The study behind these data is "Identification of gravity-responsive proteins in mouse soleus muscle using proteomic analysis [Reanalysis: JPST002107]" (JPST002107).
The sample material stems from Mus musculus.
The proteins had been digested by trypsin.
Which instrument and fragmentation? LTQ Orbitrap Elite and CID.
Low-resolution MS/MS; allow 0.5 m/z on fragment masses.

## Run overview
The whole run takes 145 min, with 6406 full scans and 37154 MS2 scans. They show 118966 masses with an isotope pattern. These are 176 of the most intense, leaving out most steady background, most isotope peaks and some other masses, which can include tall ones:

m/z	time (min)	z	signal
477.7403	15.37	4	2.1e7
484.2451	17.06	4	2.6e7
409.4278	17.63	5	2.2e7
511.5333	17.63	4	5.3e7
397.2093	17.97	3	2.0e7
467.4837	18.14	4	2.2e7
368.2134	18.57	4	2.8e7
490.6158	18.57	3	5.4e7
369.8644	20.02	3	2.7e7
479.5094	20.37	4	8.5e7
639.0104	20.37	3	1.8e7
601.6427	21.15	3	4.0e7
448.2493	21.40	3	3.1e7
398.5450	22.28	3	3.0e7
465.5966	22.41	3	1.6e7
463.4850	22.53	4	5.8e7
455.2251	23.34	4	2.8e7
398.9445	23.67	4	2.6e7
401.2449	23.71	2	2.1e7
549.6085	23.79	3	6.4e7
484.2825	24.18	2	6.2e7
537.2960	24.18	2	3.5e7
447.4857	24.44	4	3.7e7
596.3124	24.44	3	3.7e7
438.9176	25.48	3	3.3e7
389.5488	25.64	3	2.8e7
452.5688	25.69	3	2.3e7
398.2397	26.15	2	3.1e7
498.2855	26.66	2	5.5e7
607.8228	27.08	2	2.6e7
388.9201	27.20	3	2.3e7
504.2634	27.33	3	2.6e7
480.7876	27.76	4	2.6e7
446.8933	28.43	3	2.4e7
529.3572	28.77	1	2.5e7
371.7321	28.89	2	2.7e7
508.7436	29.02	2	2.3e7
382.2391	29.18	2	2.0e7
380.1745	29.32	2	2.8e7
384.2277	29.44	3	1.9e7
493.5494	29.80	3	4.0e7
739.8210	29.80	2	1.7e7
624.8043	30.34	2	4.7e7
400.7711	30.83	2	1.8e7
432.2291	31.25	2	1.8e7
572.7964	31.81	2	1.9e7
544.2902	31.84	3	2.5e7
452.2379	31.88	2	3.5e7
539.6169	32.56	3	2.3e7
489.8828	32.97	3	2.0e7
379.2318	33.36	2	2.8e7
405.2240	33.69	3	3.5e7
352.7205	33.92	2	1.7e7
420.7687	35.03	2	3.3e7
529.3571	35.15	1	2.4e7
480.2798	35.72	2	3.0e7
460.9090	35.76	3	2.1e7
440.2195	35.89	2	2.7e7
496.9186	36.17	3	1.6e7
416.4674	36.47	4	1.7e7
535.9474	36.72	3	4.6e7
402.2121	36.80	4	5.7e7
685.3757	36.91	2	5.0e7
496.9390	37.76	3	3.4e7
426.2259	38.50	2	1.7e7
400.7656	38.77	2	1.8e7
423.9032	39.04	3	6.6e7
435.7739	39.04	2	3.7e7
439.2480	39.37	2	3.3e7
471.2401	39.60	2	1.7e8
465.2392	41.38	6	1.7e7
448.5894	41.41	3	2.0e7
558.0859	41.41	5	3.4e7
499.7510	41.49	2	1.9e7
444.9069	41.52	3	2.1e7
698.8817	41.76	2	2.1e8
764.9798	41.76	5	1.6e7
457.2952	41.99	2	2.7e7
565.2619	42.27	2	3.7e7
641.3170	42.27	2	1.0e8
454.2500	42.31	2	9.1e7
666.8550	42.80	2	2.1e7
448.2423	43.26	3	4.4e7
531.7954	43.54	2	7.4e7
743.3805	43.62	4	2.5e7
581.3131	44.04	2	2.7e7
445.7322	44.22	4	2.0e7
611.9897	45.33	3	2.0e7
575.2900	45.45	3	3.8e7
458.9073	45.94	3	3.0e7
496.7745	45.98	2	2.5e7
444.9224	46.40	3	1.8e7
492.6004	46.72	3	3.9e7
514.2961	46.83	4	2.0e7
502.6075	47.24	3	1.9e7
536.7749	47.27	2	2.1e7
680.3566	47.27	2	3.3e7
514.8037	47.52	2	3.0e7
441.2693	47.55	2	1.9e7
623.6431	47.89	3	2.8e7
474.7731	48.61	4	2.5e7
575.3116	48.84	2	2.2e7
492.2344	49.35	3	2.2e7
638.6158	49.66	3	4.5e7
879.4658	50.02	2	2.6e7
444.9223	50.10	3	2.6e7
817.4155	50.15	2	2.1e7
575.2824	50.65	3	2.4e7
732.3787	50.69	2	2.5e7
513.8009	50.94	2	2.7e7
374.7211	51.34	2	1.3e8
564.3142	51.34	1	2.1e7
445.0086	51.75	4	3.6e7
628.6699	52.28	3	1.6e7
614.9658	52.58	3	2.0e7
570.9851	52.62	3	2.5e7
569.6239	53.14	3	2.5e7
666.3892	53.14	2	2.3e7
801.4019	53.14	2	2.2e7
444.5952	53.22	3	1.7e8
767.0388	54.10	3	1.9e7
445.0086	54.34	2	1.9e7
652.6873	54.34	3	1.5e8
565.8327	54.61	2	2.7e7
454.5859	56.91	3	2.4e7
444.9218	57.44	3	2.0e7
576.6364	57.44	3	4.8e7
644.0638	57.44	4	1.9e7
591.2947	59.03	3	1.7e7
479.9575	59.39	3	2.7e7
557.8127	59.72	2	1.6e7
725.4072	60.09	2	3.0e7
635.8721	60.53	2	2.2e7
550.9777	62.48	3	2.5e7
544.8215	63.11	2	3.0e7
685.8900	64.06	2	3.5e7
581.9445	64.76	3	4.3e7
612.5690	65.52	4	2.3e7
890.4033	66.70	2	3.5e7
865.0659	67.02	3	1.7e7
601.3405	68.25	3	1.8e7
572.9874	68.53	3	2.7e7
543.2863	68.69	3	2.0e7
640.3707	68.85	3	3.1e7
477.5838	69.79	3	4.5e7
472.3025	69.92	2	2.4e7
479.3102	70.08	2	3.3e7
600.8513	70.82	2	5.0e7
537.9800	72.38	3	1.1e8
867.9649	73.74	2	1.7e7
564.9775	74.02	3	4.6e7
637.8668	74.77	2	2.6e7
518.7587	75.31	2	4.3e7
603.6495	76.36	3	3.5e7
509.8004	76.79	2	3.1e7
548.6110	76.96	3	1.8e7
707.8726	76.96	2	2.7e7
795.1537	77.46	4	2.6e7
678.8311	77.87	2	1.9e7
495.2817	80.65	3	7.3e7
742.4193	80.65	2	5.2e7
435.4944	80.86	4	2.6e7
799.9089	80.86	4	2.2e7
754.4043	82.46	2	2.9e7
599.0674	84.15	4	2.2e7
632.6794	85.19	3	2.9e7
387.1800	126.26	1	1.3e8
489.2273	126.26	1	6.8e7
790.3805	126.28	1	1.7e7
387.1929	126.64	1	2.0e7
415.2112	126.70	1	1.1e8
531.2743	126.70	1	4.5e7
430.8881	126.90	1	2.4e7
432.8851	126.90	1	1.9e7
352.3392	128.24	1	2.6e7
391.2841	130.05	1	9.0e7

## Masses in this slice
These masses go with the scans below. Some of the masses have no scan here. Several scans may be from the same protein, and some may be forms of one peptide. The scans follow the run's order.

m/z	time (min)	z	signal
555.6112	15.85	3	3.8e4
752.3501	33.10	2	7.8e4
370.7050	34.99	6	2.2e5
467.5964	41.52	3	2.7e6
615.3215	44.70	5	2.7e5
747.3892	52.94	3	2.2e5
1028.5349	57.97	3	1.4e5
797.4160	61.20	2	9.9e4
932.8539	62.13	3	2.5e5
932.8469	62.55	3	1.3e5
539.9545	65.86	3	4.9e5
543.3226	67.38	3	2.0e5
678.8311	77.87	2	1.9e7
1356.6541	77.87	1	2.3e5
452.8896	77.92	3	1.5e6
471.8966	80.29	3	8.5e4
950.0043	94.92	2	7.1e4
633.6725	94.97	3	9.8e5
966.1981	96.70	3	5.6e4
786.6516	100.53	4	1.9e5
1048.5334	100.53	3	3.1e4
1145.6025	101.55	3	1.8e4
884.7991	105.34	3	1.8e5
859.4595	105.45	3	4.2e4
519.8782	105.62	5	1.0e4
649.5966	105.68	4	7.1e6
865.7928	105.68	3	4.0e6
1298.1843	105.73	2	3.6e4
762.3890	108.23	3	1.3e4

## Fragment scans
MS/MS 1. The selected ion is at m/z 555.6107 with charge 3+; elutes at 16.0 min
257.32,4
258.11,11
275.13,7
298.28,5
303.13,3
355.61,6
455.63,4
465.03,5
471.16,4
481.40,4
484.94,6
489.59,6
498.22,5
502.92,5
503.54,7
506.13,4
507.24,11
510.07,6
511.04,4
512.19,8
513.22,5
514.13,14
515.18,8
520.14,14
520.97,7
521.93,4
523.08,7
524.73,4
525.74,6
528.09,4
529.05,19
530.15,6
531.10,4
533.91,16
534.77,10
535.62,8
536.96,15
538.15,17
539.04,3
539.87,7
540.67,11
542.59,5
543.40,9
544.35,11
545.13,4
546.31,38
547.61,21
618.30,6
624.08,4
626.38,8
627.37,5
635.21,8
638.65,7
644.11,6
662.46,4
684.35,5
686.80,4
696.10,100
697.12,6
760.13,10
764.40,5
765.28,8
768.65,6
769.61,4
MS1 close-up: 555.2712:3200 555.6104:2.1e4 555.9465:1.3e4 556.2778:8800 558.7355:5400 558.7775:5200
Ranked matches:
- HC[+57.0215]VK[+57.0215]GVTEAHVDQK - 50%
- HC[+57.0215]VKGVTE[+57.0215]AHVDQK - 20%
From: Glutamine amidotransferase-like class 1 domain-containing protein 3, mitochondrial (Gatd3, Q9D172), if the peptide is right
What each peak is, assuming the first: y2-NH3 258.11, y2 275.13, b13+++ 507.24, y9++ 514.13, b9++ 520.14, y5 626.38, b12++ 696.10, b13++ 760.13

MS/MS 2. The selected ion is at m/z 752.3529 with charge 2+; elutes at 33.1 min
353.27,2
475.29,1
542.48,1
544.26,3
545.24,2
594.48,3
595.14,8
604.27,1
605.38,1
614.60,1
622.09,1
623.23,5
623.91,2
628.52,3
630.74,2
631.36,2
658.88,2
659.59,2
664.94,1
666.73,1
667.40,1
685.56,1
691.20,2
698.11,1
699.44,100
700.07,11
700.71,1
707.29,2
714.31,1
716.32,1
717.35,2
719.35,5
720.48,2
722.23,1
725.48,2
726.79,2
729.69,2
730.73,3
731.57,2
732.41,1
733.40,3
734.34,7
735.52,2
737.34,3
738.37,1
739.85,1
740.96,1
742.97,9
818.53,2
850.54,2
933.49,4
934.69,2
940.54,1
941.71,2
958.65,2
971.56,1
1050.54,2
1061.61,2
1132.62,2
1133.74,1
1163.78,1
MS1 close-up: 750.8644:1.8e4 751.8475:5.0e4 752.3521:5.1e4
Ranked matches:
- ELQAQDVDEGATAR as its M+1 isotope - 70%
- ELQ[+0.9840]AQDVDEGATAR - 5%
From: Obscurin (Obscn, A2AAJ9), if the peptide is right
What each peak is, assuming the first: y7 719.35, y7 13C 720.48, parent-H2O++ 742.97, y9 933.49, y10 1061.61

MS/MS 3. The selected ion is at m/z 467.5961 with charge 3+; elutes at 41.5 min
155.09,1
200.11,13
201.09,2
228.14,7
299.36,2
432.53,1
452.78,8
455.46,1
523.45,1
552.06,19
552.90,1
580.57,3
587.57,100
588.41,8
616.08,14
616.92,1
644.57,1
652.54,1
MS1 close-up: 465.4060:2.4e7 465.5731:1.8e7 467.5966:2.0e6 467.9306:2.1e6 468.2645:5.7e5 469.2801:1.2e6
Ranked matches:
- [+57.0215]-GLAGVENVSELKK - 35%
From: Glycogen phosphorylase, muscle form (Pygm, Q9WUB3), if the peptide is right
What each peak is: a2 200.11, b2 228.14, b3 299.36, y10++ 552.06, y11++ 587.57

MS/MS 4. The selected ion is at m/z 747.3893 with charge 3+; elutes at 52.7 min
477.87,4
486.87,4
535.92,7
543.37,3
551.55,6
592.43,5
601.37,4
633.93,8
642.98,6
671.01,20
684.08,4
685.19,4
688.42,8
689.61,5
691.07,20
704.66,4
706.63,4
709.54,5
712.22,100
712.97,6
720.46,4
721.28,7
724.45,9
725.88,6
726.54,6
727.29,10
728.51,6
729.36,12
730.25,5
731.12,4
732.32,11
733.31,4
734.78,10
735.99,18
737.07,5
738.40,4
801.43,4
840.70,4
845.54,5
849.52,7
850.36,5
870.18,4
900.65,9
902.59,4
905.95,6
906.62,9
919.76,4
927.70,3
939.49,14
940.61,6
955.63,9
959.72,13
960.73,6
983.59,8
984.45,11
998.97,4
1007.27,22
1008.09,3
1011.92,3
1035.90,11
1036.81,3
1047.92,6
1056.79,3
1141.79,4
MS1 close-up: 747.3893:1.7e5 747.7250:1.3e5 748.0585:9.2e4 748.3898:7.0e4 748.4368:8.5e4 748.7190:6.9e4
Ranked matches:
- AVC[+57.0215]VLK[+57.0215]GDGPVQGTIHFEQK - 70%
From: Superoxide dismutase [Cu-Zn] (Sod1, P08228), if the peptide is right
What each peak is: b5 543.37, y4 551.55, y12++ 671.01, y5 688.42, y18+++ 691.07, y6 801.43, b8 900.65, y7 902.59, b9-H2O 939.49, y17++ 955.63, y8 959.72, y8 13C 960.73, b18++ 983.59, y18++ 1035.90

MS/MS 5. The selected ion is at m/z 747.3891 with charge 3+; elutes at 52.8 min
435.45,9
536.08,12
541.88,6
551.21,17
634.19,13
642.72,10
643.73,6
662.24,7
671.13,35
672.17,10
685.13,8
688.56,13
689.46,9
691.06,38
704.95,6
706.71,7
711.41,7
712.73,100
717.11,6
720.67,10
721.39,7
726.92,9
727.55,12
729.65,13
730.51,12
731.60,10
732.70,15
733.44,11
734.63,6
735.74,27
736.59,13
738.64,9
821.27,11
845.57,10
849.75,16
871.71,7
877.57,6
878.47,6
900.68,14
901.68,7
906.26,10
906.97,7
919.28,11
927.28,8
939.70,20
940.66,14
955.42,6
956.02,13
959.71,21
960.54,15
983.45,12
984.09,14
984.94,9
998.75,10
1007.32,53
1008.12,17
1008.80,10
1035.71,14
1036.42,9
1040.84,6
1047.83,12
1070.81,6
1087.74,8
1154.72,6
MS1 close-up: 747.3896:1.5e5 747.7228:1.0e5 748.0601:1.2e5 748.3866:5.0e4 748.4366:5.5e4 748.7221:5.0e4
Ranked matches:
- AVC[+57.0215]VLK[+57.0215]GDGPVQGTIHFEQK - 50%
- [+57.0215]-AVC[+57.0215]VLKGDGPVQGTIHFEQK - 15%
- AVC[+57.0215]VLKGD[+57.0215]GPVQGTIHFEQK - 5%
From: Superoxide dismutase [Cu-Zn] (Sod1, P08228), if the peptide is right
What each peak is, assuming the first: y11++ 642.72, y12++ 671.13, y5 688.56, y18+++ 691.06, b14++ 720.67, b16++ 845.57, y15++ 849.75, b8 900.68, b8 13C 901.68, y16++ 906.26, b17++ 919.28, b9-H2O 939.70, b9-H2O 13C 940.66, y8 959.71, y8 13C 960.54, y18++ 1035.71, b19++ 1047.83, y9 1087.74

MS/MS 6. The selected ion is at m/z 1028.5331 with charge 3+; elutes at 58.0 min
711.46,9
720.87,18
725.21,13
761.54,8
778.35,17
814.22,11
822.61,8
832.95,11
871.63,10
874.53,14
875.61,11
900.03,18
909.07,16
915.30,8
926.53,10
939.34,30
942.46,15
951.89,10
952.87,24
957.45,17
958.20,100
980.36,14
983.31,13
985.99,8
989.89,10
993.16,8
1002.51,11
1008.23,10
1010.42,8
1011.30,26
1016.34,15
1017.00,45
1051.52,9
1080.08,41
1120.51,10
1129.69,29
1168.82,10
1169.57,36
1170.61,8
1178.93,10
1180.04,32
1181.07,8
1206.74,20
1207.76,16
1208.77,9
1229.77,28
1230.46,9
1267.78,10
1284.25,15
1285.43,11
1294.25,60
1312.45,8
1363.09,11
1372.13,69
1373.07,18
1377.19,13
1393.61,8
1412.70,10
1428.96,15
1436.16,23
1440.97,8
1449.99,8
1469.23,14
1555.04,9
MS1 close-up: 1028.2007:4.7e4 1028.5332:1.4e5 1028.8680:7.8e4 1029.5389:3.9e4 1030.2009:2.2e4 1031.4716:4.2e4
Ranked matches:
- VIKGVEVTVGHEQ[+0.9840]EEGGKWPYAGTAEAIK - 85%
From: Glutamine amidotransferase-like class 1 domain-containing protein 3, mitochondrial (Gatd3, Q9D172)
What each peak is: y14++ or b7 725.21, y26+++ 915.30, b18++ 939.34, y27+++ 958.20, y18++ 983.31, y10-H2O 1002.51, y19++ 1051.52, y20++ 1080.08, y21++ 1129.69, y22++ 1180.04, y11 1206.74, y11 13C 1207.76, y23++ 1229.77, y24++ 1294.25, b25++ 1312.45, y26++ 1372.13, b26++ 1377.19, b27++ 1412.70, y27++ 1436.16, b28++ 1469.23

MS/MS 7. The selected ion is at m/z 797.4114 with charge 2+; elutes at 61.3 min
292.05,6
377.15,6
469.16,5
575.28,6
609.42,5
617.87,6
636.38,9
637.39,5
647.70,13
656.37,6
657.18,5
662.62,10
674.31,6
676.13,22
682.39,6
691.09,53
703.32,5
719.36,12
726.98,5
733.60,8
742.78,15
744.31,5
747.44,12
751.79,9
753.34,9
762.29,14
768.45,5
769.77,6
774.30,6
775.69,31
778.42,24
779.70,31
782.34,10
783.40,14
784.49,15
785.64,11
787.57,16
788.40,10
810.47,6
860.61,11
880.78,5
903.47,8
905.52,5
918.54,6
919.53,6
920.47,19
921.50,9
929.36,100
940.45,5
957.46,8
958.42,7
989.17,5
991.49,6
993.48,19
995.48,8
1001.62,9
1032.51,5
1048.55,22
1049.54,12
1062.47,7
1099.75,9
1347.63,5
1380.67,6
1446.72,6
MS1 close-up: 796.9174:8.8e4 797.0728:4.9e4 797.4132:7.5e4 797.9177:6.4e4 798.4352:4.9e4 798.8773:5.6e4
Ranked matches:
- VLSNMGAHFGGYLVK as its M+1 isotope - 90%
From: Troponin T, slow skeletal muscle (Tnnt1, O88346)
What each peak is: y6 636.38, y12++ 647.70, b7-NH3 656.37, y13++ 691.09, y14++ 747.44, a8 782.34, y7 783.40, b8 810.47, y8-NH3 903.47, y8 920.47, y8 13C 921.50, a9 929.36, b9-NH3 940.45, b9 957.46, y9 991.49, y10 1048.55, y10 13C 1049.54, b13 1347.63, y13 1380.67, b14 1446.72

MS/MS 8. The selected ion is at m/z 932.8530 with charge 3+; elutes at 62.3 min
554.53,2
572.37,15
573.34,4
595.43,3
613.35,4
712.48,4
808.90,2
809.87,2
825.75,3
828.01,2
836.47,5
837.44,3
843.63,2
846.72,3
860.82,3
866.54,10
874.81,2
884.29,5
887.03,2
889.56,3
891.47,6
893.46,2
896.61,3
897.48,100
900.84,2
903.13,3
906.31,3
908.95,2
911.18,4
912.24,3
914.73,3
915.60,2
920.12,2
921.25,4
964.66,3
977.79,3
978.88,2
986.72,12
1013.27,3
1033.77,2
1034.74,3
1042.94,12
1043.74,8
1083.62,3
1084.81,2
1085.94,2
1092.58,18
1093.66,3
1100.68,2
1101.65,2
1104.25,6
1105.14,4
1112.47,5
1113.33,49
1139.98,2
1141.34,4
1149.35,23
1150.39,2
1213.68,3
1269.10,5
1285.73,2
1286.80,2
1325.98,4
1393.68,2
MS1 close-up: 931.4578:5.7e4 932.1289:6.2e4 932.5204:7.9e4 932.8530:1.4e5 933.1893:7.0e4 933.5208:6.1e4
Ranked matches:
- AENGKLVIN[+0.9840]GKPITIFQERDPTNIK - 70%
- AENGKLVINGKPITIFQ[+0.9840]ERDPTNIK - 5%
- AENGKLVINGKPITIFQERDPTN[+0.9840]IK - 5%
From: Glyceraldehyde-3-phosphate dehydrogenase (Gapdh, P16858)
What each peak is, assuming the first: y5 572.37, y5 13C 573.34, b6 613.35, b7 712.48, y14++ 836.47, y23+++ 866.54, y17++ 986.72, y18++ 1042.94, y19++ 1092.58, y9 1100.68, b20++ 1113.33, y20++ 1149.35, b24++ 1325.98

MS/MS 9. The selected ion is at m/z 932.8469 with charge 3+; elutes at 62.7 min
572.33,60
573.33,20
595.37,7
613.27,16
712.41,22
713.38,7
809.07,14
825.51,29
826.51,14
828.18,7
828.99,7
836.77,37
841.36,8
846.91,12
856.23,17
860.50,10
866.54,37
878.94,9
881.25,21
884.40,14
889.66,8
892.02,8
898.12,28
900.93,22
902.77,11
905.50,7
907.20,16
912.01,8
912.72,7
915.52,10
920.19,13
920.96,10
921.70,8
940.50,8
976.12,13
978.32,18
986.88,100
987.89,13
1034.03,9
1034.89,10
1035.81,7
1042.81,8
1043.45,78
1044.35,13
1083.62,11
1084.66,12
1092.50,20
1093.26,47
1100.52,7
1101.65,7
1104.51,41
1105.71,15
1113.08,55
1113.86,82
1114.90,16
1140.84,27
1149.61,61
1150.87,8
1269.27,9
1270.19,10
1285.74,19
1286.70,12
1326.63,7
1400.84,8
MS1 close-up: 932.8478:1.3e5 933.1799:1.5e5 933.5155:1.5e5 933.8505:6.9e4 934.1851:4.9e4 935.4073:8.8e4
Ranked matches:
- AENGKLVIN[+0.9840]GKPITIFQERDPTNIK - 45%
- AENGKLVINGKPITIFQ[+0.9840]ERDPTNIK - 20%
- AENGKLVINGKPITIFQERDPTN[+0.9840]IK - 10%
- AENGKLVINGKPITIFQER[+0.9840]DPTNIK - 5%
From: Glyceraldehyde-3-phosphate dehydrogenase (Gapdh, P16858)
What each peak is, assuming the first: y5 572.33, y5 13C 573.33, b6-H2O 595.37, b6 613.27, b7 712.41, b7 13C 713.38, b8 825.51, b8 13C 826.51, y14++ 836.77, y23+++ 866.54, b24+++ 884.40, y15++ 900.93, b9 940.50, y17++ 986.88, y18++ 1043.45, y9-NH3 or y19-H2O++ 1083.62, y19++ 1092.50, y9 1100.52, b20++ 1113.08, y20++ 1149.61, b23++ 1269.27

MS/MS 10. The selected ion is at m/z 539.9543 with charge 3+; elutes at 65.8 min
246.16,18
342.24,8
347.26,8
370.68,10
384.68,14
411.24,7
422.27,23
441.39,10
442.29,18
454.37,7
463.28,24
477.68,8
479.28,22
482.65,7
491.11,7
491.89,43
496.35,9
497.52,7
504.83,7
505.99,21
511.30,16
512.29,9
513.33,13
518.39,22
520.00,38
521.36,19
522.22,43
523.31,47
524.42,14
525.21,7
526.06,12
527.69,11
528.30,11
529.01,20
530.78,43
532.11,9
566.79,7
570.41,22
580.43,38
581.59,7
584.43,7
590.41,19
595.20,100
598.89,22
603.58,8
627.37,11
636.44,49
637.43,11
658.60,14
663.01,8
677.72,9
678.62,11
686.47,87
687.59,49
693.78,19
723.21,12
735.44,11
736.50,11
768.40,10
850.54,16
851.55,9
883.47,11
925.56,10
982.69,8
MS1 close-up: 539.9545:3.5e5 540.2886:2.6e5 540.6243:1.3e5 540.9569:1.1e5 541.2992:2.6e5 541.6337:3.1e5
Ranked matches:
- [+57.0215]-LKGADPEDVITGAFK - 35%
- LK[+57.0215]GADPEDVITGAFK - 25%
- LKGAD[+57.0215]PEDVITGAFK - 10%
From: Myosin regulatory light chain 11 (Myl11, P97457), if the peptide is right
What each peak is, assuming the first: y3-H2O 347.26, b7++ 384.68, y4 422.27, b8++ 442.29, b9++ 491.89, y5 523.31, y5 13C 524.42, b11++ 598.89, b12++ 627.37, y6 636.44, y6 13C 637.43, b13++ 663.01, y7 735.44, b7 768.40, y8 850.54, y8 13C 851.55, b8 883.47, b9 982.69

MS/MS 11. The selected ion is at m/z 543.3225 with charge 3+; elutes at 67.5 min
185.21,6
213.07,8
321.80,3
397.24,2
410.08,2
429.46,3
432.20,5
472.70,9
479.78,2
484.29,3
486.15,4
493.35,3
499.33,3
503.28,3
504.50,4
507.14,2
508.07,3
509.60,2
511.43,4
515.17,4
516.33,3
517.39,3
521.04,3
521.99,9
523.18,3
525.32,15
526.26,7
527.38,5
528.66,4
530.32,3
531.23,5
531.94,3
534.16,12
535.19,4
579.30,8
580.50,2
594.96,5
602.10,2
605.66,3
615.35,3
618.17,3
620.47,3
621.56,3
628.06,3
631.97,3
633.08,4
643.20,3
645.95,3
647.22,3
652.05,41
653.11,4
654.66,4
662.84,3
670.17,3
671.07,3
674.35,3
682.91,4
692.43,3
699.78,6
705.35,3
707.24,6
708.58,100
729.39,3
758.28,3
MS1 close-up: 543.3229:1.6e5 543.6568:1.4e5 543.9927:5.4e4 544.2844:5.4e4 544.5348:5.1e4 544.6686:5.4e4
Ranked matches:
- LVINGKPITIFQER - 99%
From: Glyceraldehyde-3-phosphate dehydrogenase (Gapdh, P16858)
What each peak is: b2 213.07, y3 432.20, y12+++ 472.70, b10++ 525.32, y4 579.30, y4 13C 580.50, y11++ 652.05, y5 692.43, y12++ 708.58

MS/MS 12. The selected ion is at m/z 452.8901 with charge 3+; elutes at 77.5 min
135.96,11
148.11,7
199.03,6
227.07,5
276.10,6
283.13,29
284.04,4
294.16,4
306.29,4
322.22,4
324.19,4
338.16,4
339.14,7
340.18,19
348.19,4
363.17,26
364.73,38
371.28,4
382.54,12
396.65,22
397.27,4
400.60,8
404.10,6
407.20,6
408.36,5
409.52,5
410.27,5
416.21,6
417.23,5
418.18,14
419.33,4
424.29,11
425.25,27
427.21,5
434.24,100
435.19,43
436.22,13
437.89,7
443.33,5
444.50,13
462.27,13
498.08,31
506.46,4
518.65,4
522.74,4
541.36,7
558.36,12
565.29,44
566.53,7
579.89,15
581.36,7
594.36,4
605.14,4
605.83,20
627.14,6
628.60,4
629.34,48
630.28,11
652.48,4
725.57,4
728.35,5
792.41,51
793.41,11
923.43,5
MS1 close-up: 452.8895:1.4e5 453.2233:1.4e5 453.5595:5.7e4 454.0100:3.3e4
Ranked matches:
- VVDLMAYMASKE - 99%
From: Glyceraldehyde-3-phosphate dehydrogenase (Gapdh, P16858)
What each peak is: Imm-Y 135.96, y1 148.11, y2 276.10, y5++ 283.13, y3 363.17, y6++ 364.73, b7++ 396.65, y4-H2O 416.21, b4 427.21, y4 434.24, b8++ 462.27, b9++ 498.08, b5 558.36, y5 565.29, y10++ 579.89, b6 or y11++ 629.34, y6 728.35, b7 792.41, b7 13C 793.41, b8 923.43

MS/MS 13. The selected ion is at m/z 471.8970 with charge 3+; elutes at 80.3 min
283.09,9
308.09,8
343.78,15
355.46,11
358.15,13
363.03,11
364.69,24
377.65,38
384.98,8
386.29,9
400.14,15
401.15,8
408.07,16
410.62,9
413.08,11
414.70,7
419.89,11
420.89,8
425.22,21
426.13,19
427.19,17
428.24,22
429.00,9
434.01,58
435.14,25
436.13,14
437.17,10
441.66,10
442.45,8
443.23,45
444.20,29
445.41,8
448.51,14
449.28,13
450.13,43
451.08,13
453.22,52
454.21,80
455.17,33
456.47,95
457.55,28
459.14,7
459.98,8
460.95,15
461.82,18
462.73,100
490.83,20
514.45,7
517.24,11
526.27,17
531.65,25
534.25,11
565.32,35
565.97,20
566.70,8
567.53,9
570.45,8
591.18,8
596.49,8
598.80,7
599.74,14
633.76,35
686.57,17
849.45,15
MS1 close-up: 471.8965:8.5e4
Relative to scan 12, the neutral mass is about 57.02 Da heavier. The peaks in common include scan 12's y3, y4, y5 and y6++. Moved by the same mass, divided by the ion's charge: scan 12's b7 to 849.45, b7++ to 425.22, b8++ to 490.83, b9++ to 526.27.
Ranked matches:
- VVDLM[+57.0215]AYMASKE - 70%
From: Glyceraldehyde-3-phosphate dehydrogenase (Gapdh, P16858), if the peptide is right
What each peak is: b6++ 343.78, y3 363.03, y6++ 364.69, y7++ 400.14, b7++ 425.22, y4 434.01, b8++ 490.83, b9++ 526.27, y5 565.32, b11++ 633.76, b7 849.45

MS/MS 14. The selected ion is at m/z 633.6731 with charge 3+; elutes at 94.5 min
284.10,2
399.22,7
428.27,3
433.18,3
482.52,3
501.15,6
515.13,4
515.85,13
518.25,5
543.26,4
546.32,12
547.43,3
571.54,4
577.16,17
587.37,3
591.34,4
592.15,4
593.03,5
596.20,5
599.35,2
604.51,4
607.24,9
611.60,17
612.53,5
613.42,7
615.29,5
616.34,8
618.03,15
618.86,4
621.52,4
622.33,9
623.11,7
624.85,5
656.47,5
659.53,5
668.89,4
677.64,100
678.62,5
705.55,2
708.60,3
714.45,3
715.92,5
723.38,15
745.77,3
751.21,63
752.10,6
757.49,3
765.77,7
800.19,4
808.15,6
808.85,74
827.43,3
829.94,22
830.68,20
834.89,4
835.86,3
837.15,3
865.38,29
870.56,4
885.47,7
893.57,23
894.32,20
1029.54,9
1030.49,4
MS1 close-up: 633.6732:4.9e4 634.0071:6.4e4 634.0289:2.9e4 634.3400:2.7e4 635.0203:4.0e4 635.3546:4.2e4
Ranked matches:
- LGLDFPNLPYLIDGSHK - 99%
From: Glutathione S-transferase Mu 1 (Gstm1, P10649) (or a close relative)
What each peak is: b4 399.22, y4 428.27, y5 543.26, b5 546.32, b5 13C 547.43, y15+++ 577.16, b11++ 622.33, y6 656.47, y12++ 677.64, y13++ 751.21, b7 757.49, y14++ or b15++ 808.85, y15++ 865.38, b8 870.56, y16++ 893.57, y9 1029.54, y9 13C 1030.49

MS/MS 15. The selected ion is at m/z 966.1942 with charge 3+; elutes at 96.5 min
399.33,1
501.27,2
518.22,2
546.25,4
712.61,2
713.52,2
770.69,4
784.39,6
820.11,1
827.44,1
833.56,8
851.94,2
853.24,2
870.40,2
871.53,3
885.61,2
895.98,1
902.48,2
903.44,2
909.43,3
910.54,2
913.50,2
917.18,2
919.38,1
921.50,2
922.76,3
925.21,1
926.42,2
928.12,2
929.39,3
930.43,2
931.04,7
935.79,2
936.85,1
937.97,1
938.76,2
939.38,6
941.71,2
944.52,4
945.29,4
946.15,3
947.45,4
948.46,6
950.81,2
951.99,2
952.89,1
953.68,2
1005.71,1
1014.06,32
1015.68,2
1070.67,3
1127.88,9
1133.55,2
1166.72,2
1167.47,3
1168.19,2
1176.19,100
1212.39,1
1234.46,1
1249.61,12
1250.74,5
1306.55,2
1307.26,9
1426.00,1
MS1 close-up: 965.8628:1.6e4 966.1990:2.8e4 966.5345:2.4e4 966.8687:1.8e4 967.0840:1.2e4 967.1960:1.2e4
Ranked matches:
- LGLDFPNLPYLIDGSHKITQSN[+0.9840]AILR - 35%
- LGLDFPNLPYLIDGSHKITQ[+0.9840]SNAILR - 20%
From: Glutathione S-transferase Mu 1 (Gstm1, P10649) (or a close relative), if the peptide is right
What each peak is, assuming the first: b5 546.25, y13++ 713.52, y22+++ 833.56, y8 903.44, y18++ 1014.06, y19++ 1070.67, y20++ 1127.88, y21++ 1176.19, y22++ 1249.61, y23++ 1307.26

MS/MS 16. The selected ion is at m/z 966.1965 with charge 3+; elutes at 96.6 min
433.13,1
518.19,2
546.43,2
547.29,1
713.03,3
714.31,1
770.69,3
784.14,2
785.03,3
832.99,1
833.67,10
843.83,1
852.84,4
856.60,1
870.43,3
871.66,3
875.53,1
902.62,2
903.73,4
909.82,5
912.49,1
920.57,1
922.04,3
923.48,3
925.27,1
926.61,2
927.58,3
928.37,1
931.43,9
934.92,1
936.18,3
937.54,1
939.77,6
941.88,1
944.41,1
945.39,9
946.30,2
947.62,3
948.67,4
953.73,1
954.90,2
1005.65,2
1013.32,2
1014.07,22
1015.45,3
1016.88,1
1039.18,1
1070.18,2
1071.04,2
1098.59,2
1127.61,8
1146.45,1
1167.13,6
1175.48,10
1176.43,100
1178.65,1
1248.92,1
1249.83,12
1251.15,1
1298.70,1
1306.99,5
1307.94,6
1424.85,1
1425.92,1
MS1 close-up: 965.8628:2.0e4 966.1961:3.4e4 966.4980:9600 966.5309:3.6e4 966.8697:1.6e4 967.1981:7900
Ranked matches:
- LGLDFPNLPYLIDGSHKITQSN[+0.9840]AILR - 15%
- LGLDFPN[+0.9840]LPYLIDGSHKITQSNAILR - 15%
- LGLDFPNLPYLIDGSHKITQSNAILR as its M+1 isotope - 10%
- LGLDFPNLPYLIDGSHKITQ[+0.9840]SNAILR - 10%
From: Glutathione S-transferase Mu 1 (Gstm1, P10649) (or a close relative), if the peptide is right
What each peak is, assuming the first: b5 546.43, y22+++ 833.67, b8 870.43, y18++ 1014.07, y21-H2O++ 1167.13, y21++ 1176.43, y22++ 1249.83

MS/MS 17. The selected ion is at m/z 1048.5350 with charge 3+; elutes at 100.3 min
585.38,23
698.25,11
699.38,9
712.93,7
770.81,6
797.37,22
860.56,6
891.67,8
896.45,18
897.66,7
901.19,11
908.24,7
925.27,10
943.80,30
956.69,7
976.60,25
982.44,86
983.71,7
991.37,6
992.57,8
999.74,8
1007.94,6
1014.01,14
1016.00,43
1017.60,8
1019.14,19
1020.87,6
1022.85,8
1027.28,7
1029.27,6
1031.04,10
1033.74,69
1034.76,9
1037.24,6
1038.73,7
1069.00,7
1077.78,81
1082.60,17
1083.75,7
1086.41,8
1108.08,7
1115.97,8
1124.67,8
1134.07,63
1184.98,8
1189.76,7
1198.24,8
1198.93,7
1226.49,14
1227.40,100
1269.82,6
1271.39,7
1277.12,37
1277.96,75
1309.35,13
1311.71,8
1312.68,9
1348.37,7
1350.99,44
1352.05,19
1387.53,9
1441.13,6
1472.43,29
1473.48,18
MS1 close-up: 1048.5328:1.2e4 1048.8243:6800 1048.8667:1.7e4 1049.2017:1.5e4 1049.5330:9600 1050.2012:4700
Ranked matches:
- VTN[+0.9840]GAFTGEISPGMIKDLGATWVVLGHSER - 90%
From: Triosephosphate isomerase (Tpi1, P17751)
What each peak is: y5 585.38, y6 698.25, y7 797.37, y8 896.45, y27+++ 943.80, y17++ 956.69, b10 991.37, y19++ 1033.74, y9 1082.60, y9 13C 1083.75, y21++ 1134.07, y22++ 1198.24, y23++ 1226.49, y24++ 1277.12, y12 1311.71, y25++ 1350.99, y28++ 1472.43

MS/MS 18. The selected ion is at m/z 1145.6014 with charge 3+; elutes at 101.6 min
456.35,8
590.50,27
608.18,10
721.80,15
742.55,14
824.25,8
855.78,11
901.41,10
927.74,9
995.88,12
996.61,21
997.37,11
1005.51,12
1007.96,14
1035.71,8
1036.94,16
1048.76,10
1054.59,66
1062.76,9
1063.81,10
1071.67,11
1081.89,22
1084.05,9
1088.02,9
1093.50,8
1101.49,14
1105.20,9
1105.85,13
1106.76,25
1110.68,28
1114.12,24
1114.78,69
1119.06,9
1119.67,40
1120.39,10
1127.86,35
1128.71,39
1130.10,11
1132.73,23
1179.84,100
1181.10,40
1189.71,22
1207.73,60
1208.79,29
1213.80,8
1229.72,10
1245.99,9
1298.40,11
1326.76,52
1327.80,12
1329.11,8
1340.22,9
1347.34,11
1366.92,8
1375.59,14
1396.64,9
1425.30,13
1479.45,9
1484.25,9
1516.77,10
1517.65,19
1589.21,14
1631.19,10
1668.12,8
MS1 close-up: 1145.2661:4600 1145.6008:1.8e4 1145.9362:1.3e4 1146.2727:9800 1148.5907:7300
Ranked matches:
- SVTLEDGRTFTPGQGNNAYVFPGVALGVIAGGIR as its M+1 isotope - 55%
- SVTLEDGRTFTPGQGN[+0.9840]NAYVFPGVALGVIAGGIR - 15%
- SVTLEDGRTFTPGQGNN[+0.9840]AYVFPGVALGVIAGGIR - 15%
From: NADP-dependent malic enzyme, mitochondrial (Me3, Q8BMF3)
What each peak is, assuming the first: y5-NH3 456.35, y13++ 590.50, y8 742.55, y9 855.78, b20++ 1054.59, b10 1106.76, y23++ 1114.12, b21++ 1127.86, y13 1179.84, b11-H2O 1189.71, b11 1207.73, b11 13C 1208.79, y14 1326.76, y14 13C 1327.80, b27++ 1375.59, y30++ 1517.65, y16 1589.21

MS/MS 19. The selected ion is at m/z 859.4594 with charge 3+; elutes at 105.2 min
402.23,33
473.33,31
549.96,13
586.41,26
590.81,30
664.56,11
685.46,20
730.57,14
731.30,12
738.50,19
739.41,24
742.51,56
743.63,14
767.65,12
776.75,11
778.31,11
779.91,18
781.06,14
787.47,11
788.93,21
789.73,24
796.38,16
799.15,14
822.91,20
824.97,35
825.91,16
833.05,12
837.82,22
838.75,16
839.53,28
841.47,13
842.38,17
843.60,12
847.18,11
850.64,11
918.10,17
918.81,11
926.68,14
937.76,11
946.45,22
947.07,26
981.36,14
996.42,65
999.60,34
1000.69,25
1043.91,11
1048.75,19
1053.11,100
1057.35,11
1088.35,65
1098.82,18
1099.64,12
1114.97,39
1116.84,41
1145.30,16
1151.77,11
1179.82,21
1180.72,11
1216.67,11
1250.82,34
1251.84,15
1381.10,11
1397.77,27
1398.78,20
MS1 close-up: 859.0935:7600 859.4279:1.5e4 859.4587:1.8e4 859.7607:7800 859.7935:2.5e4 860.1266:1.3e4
Ranked matches:
- TFTPGQGNNAYVFPGVALGVIAGGIR - 90%
From: NADP-dependent malic enzyme, mitochondrial (Me3, Q8BMF3)
What each peak is: y4 402.23, y5 473.33, y6 586.41, y13++ 590.81, y7 685.46, y8 742.51, y8 13C 743.63, b15-H2O++ 767.65, b15++ 776.75, b18++ 918.10, y10 926.68, b19-H2O++ 937.76, b19++ 946.45, b20++ 996.42, b22++ 1088.35, b23++ 1116.84, b24++ 1145.30, y13 1179.82, y13 13C 1180.72, b12 1250.82, b12 13C 1251.84, b13 1397.77, b13 13C 1398.78

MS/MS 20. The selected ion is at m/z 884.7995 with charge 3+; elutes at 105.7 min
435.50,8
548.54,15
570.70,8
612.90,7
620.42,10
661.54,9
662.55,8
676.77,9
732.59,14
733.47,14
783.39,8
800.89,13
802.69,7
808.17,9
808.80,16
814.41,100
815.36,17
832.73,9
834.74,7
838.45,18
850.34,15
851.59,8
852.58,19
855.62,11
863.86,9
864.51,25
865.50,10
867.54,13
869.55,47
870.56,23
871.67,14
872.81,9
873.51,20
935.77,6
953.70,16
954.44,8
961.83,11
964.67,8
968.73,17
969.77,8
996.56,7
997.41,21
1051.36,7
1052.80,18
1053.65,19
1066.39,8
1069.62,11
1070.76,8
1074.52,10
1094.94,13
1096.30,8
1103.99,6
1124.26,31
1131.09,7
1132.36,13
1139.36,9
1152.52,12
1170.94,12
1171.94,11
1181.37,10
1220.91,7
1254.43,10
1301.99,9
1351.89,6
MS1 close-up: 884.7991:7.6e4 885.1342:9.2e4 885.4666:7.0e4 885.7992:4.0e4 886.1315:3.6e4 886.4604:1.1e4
Ranked matches:
- VIH[+57.0215]DNFGIVEGLMTTVHAITATQK - 35%
- [+57.0215]-VIHDNFGIVEGLMTTVHAITATQK - 25%
- VIHD[+57.0215]NFGIVEGLMTTVHAITATQK - 10%
From: Glyceraldehyde-3-phosphate dehydrogenase (Gapdh, P16858), if the peptide is right
What each peak is, assuming the first: y8++ 435.50, y5 548.54, y6 661.54, b12++ 676.77, y7 732.59, y22+++ 814.41, y8-H2O 851.59, y8-NH3 852.58, y8 869.55, y8 13C 870.56, b8 953.70, y9 968.73, y9 13C 969.77, b18++ 996.56, b9 1052.80, y20++ 1066.39, y10 1069.62, y10 13C 1070.76, b20-H2O++ 1094.94, b20++ 1103.99, b21++ 1139.36, y11 1170.94, y11 13C 1171.94, y12 1301.99, b12 1351.89

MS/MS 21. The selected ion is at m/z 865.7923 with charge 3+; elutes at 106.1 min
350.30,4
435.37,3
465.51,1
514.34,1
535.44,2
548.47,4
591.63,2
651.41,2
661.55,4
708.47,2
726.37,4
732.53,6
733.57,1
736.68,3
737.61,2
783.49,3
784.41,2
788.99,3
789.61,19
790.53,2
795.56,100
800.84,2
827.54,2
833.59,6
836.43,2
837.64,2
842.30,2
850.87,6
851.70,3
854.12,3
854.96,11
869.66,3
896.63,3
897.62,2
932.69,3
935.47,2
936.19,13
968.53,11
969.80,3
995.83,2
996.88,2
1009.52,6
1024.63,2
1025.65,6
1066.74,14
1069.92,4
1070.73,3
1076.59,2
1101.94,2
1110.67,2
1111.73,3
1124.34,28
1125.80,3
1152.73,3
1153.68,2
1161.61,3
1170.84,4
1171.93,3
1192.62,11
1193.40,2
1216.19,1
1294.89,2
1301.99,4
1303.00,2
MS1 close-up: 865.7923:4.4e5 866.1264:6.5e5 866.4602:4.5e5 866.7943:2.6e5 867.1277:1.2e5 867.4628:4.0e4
Ranked matches:
- VIHDNFGIVEGLMTTVHAITATQK - 99%
From: Glyceraldehyde-3-phosphate dehydrogenase (Gapdh, P16858)
What each peak is: b3 350.30, y5 548.47, b11++ 591.63, y12++ 651.41, y6 661.55, b6 726.37, y7 732.53, y7 13C 733.57, y14++ 736.68, b7 783.49, b7 13C 784.41, y22+++ 795.56, y16++ 850.87, b16-H2O++ 854.96, y8 869.66, b8 896.63, b8 13C 897.62, b17++ 932.69, b9 995.83, b9 13C 996.88, y10 1069.92, y10 13C 1070.73, y11 1170.84, y11 13C 1171.93, y12 1301.99, y12 13C 1303.00

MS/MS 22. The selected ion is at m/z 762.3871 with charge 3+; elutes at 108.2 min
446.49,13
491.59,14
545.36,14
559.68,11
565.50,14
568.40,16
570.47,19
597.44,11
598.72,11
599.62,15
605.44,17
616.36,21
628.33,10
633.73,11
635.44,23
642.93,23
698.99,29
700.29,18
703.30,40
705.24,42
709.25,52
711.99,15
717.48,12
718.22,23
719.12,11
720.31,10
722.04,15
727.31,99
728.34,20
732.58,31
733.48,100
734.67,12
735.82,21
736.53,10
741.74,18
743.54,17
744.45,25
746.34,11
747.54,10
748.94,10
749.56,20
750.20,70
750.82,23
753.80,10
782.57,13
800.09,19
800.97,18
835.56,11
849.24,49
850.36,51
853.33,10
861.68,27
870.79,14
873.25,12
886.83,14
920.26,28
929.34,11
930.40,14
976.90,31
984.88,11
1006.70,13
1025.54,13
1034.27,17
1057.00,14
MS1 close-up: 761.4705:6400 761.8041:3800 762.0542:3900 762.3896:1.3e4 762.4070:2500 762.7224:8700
Ranked matches:
- IK[+58.0055]VGDPAEDFGTFFSAVIDAK - 25%
From: Delta-1-pyrroline-5-carboxylate dehydrogenase, mitochondrial (Aldh4a1, Q8CHT0), if the peptide is right
What each peak is: y5 545.36, y6 616.36, y7 703.30, y13++ 709.25, b13++ 718.22, b15++ 835.56, y8 850.36, b16++ 870.79, b18++ 976.90

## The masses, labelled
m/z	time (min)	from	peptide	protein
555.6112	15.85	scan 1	HC[+57.0215]VK[+57.0215]GVTEAHVDQK (only a guess)	Gatd3, if the peptide is right
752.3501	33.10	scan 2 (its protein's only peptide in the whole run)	ELQAQDVDEGATAR as its M+1 isotope (uncertain)	Obscn, if the peptide is right (rests on one peptide)
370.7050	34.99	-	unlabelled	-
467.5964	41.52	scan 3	[+57.0215]-GLAGVENVSELKK (only a guess)	Pygm, if the peptide is right
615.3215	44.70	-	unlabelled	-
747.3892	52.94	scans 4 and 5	AVC[+57.0215]VLK[+57.0215]GDGPVQGTIHFEQK (uncertain)	Sod1, if the peptide is right
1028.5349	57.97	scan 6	VIKGVEVTVGHEQ[+0.9840]EEGGKWPYAGTAEAIK	Gatd3
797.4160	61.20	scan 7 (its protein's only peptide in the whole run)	VLSNMGAHFGGYLVK as its M+1 isotope	Tnnt1 (rests on one peptide)
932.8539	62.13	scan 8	AENGKLVIN[+0.9840]GKPITIFQERDPTNIK (site uncertain)	Gapdh
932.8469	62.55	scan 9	AENGKLVIN[+0.9840]GKPITIFQERDPTNIK (site uncertain)	Gapdh
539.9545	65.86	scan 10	[+57.0215]-LKGADPEDVITGAFK (only a guess)	Myl11, if the peptide is right
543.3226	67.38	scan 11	LVINGKPITIFQER	Gapdh
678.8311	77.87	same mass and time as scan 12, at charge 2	VVDLMAYMASKE	Gapdh
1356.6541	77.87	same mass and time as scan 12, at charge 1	VVDLMAYMASKE	Gapdh
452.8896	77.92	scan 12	VVDLMAYMASKE	Gapdh
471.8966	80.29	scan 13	VVDLM[+57.0215]AYMASKE (uncertain)	Gapdh, if the peptide is right
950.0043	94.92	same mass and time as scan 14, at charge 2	LGLDFPNLPYLIDGSHK	Gstm1 (or a close relative)
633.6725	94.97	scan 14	LGLDFPNLPYLIDGSHK	Gstm1 (or a close relative)
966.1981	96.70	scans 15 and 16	LGLDFPNLPYLIDGSHKITQSN[+0.9840]AILR (only a guess)	Gstm1 (or a close relative), if the peptide is right
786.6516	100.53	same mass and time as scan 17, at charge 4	VTN[+0.9840]GAFTGEISPGMIKDLGATWVVLGHSER	Tpi1
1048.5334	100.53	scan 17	VTN[+0.9840]GAFTGEISPGMIKDLGATWVVLGHSER	Tpi1
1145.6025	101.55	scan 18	SVTLEDGRTFTPGQGNNAYVFPGVALGVIAGGIR as its M+1 isotope (uncertain)	Me3
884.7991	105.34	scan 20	VIH[+57.0215]DNFGIVEGLMTTVHAITATQK (only a guess)	Gapdh, if the peptide is right
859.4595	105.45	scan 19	TFTPGQGNNAYVFPGVALGVIAGGIR	Me3
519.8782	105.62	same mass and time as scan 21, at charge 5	VIHDNFGIVEGLMTTVHAITATQK	Gapdh
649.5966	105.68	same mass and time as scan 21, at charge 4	VIHDNFGIVEGLMTTVHAITATQK	Gapdh
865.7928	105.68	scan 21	VIHDNFGIVEGLMTTVHAITATQK	Gapdh
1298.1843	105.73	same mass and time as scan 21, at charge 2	VIHDNFGIVEGLMTTVHAITATQK	Gapdh
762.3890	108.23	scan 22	IK[+58.0055]VGDPAEDFGTFFSAVIDAK (only a guess)	Aldh4a1, if the peptide is right

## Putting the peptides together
- Scans 8, 9, 11, 12 and 21: 4 peptides of Glyceraldehyde-3-phosphate dehydrogenase (Gapdh, P16858). These scans cover residues 60-84, 161-184 and 322-333 of its 333 residues. Scans 13 and 20 may belong here too.
- Scans 18 and 19: 2 peptides of NADP-dependent malic enzyme, mitochondrial (Me3, Q8BMF3). These scans cover residues 473-506 of its 604 residues.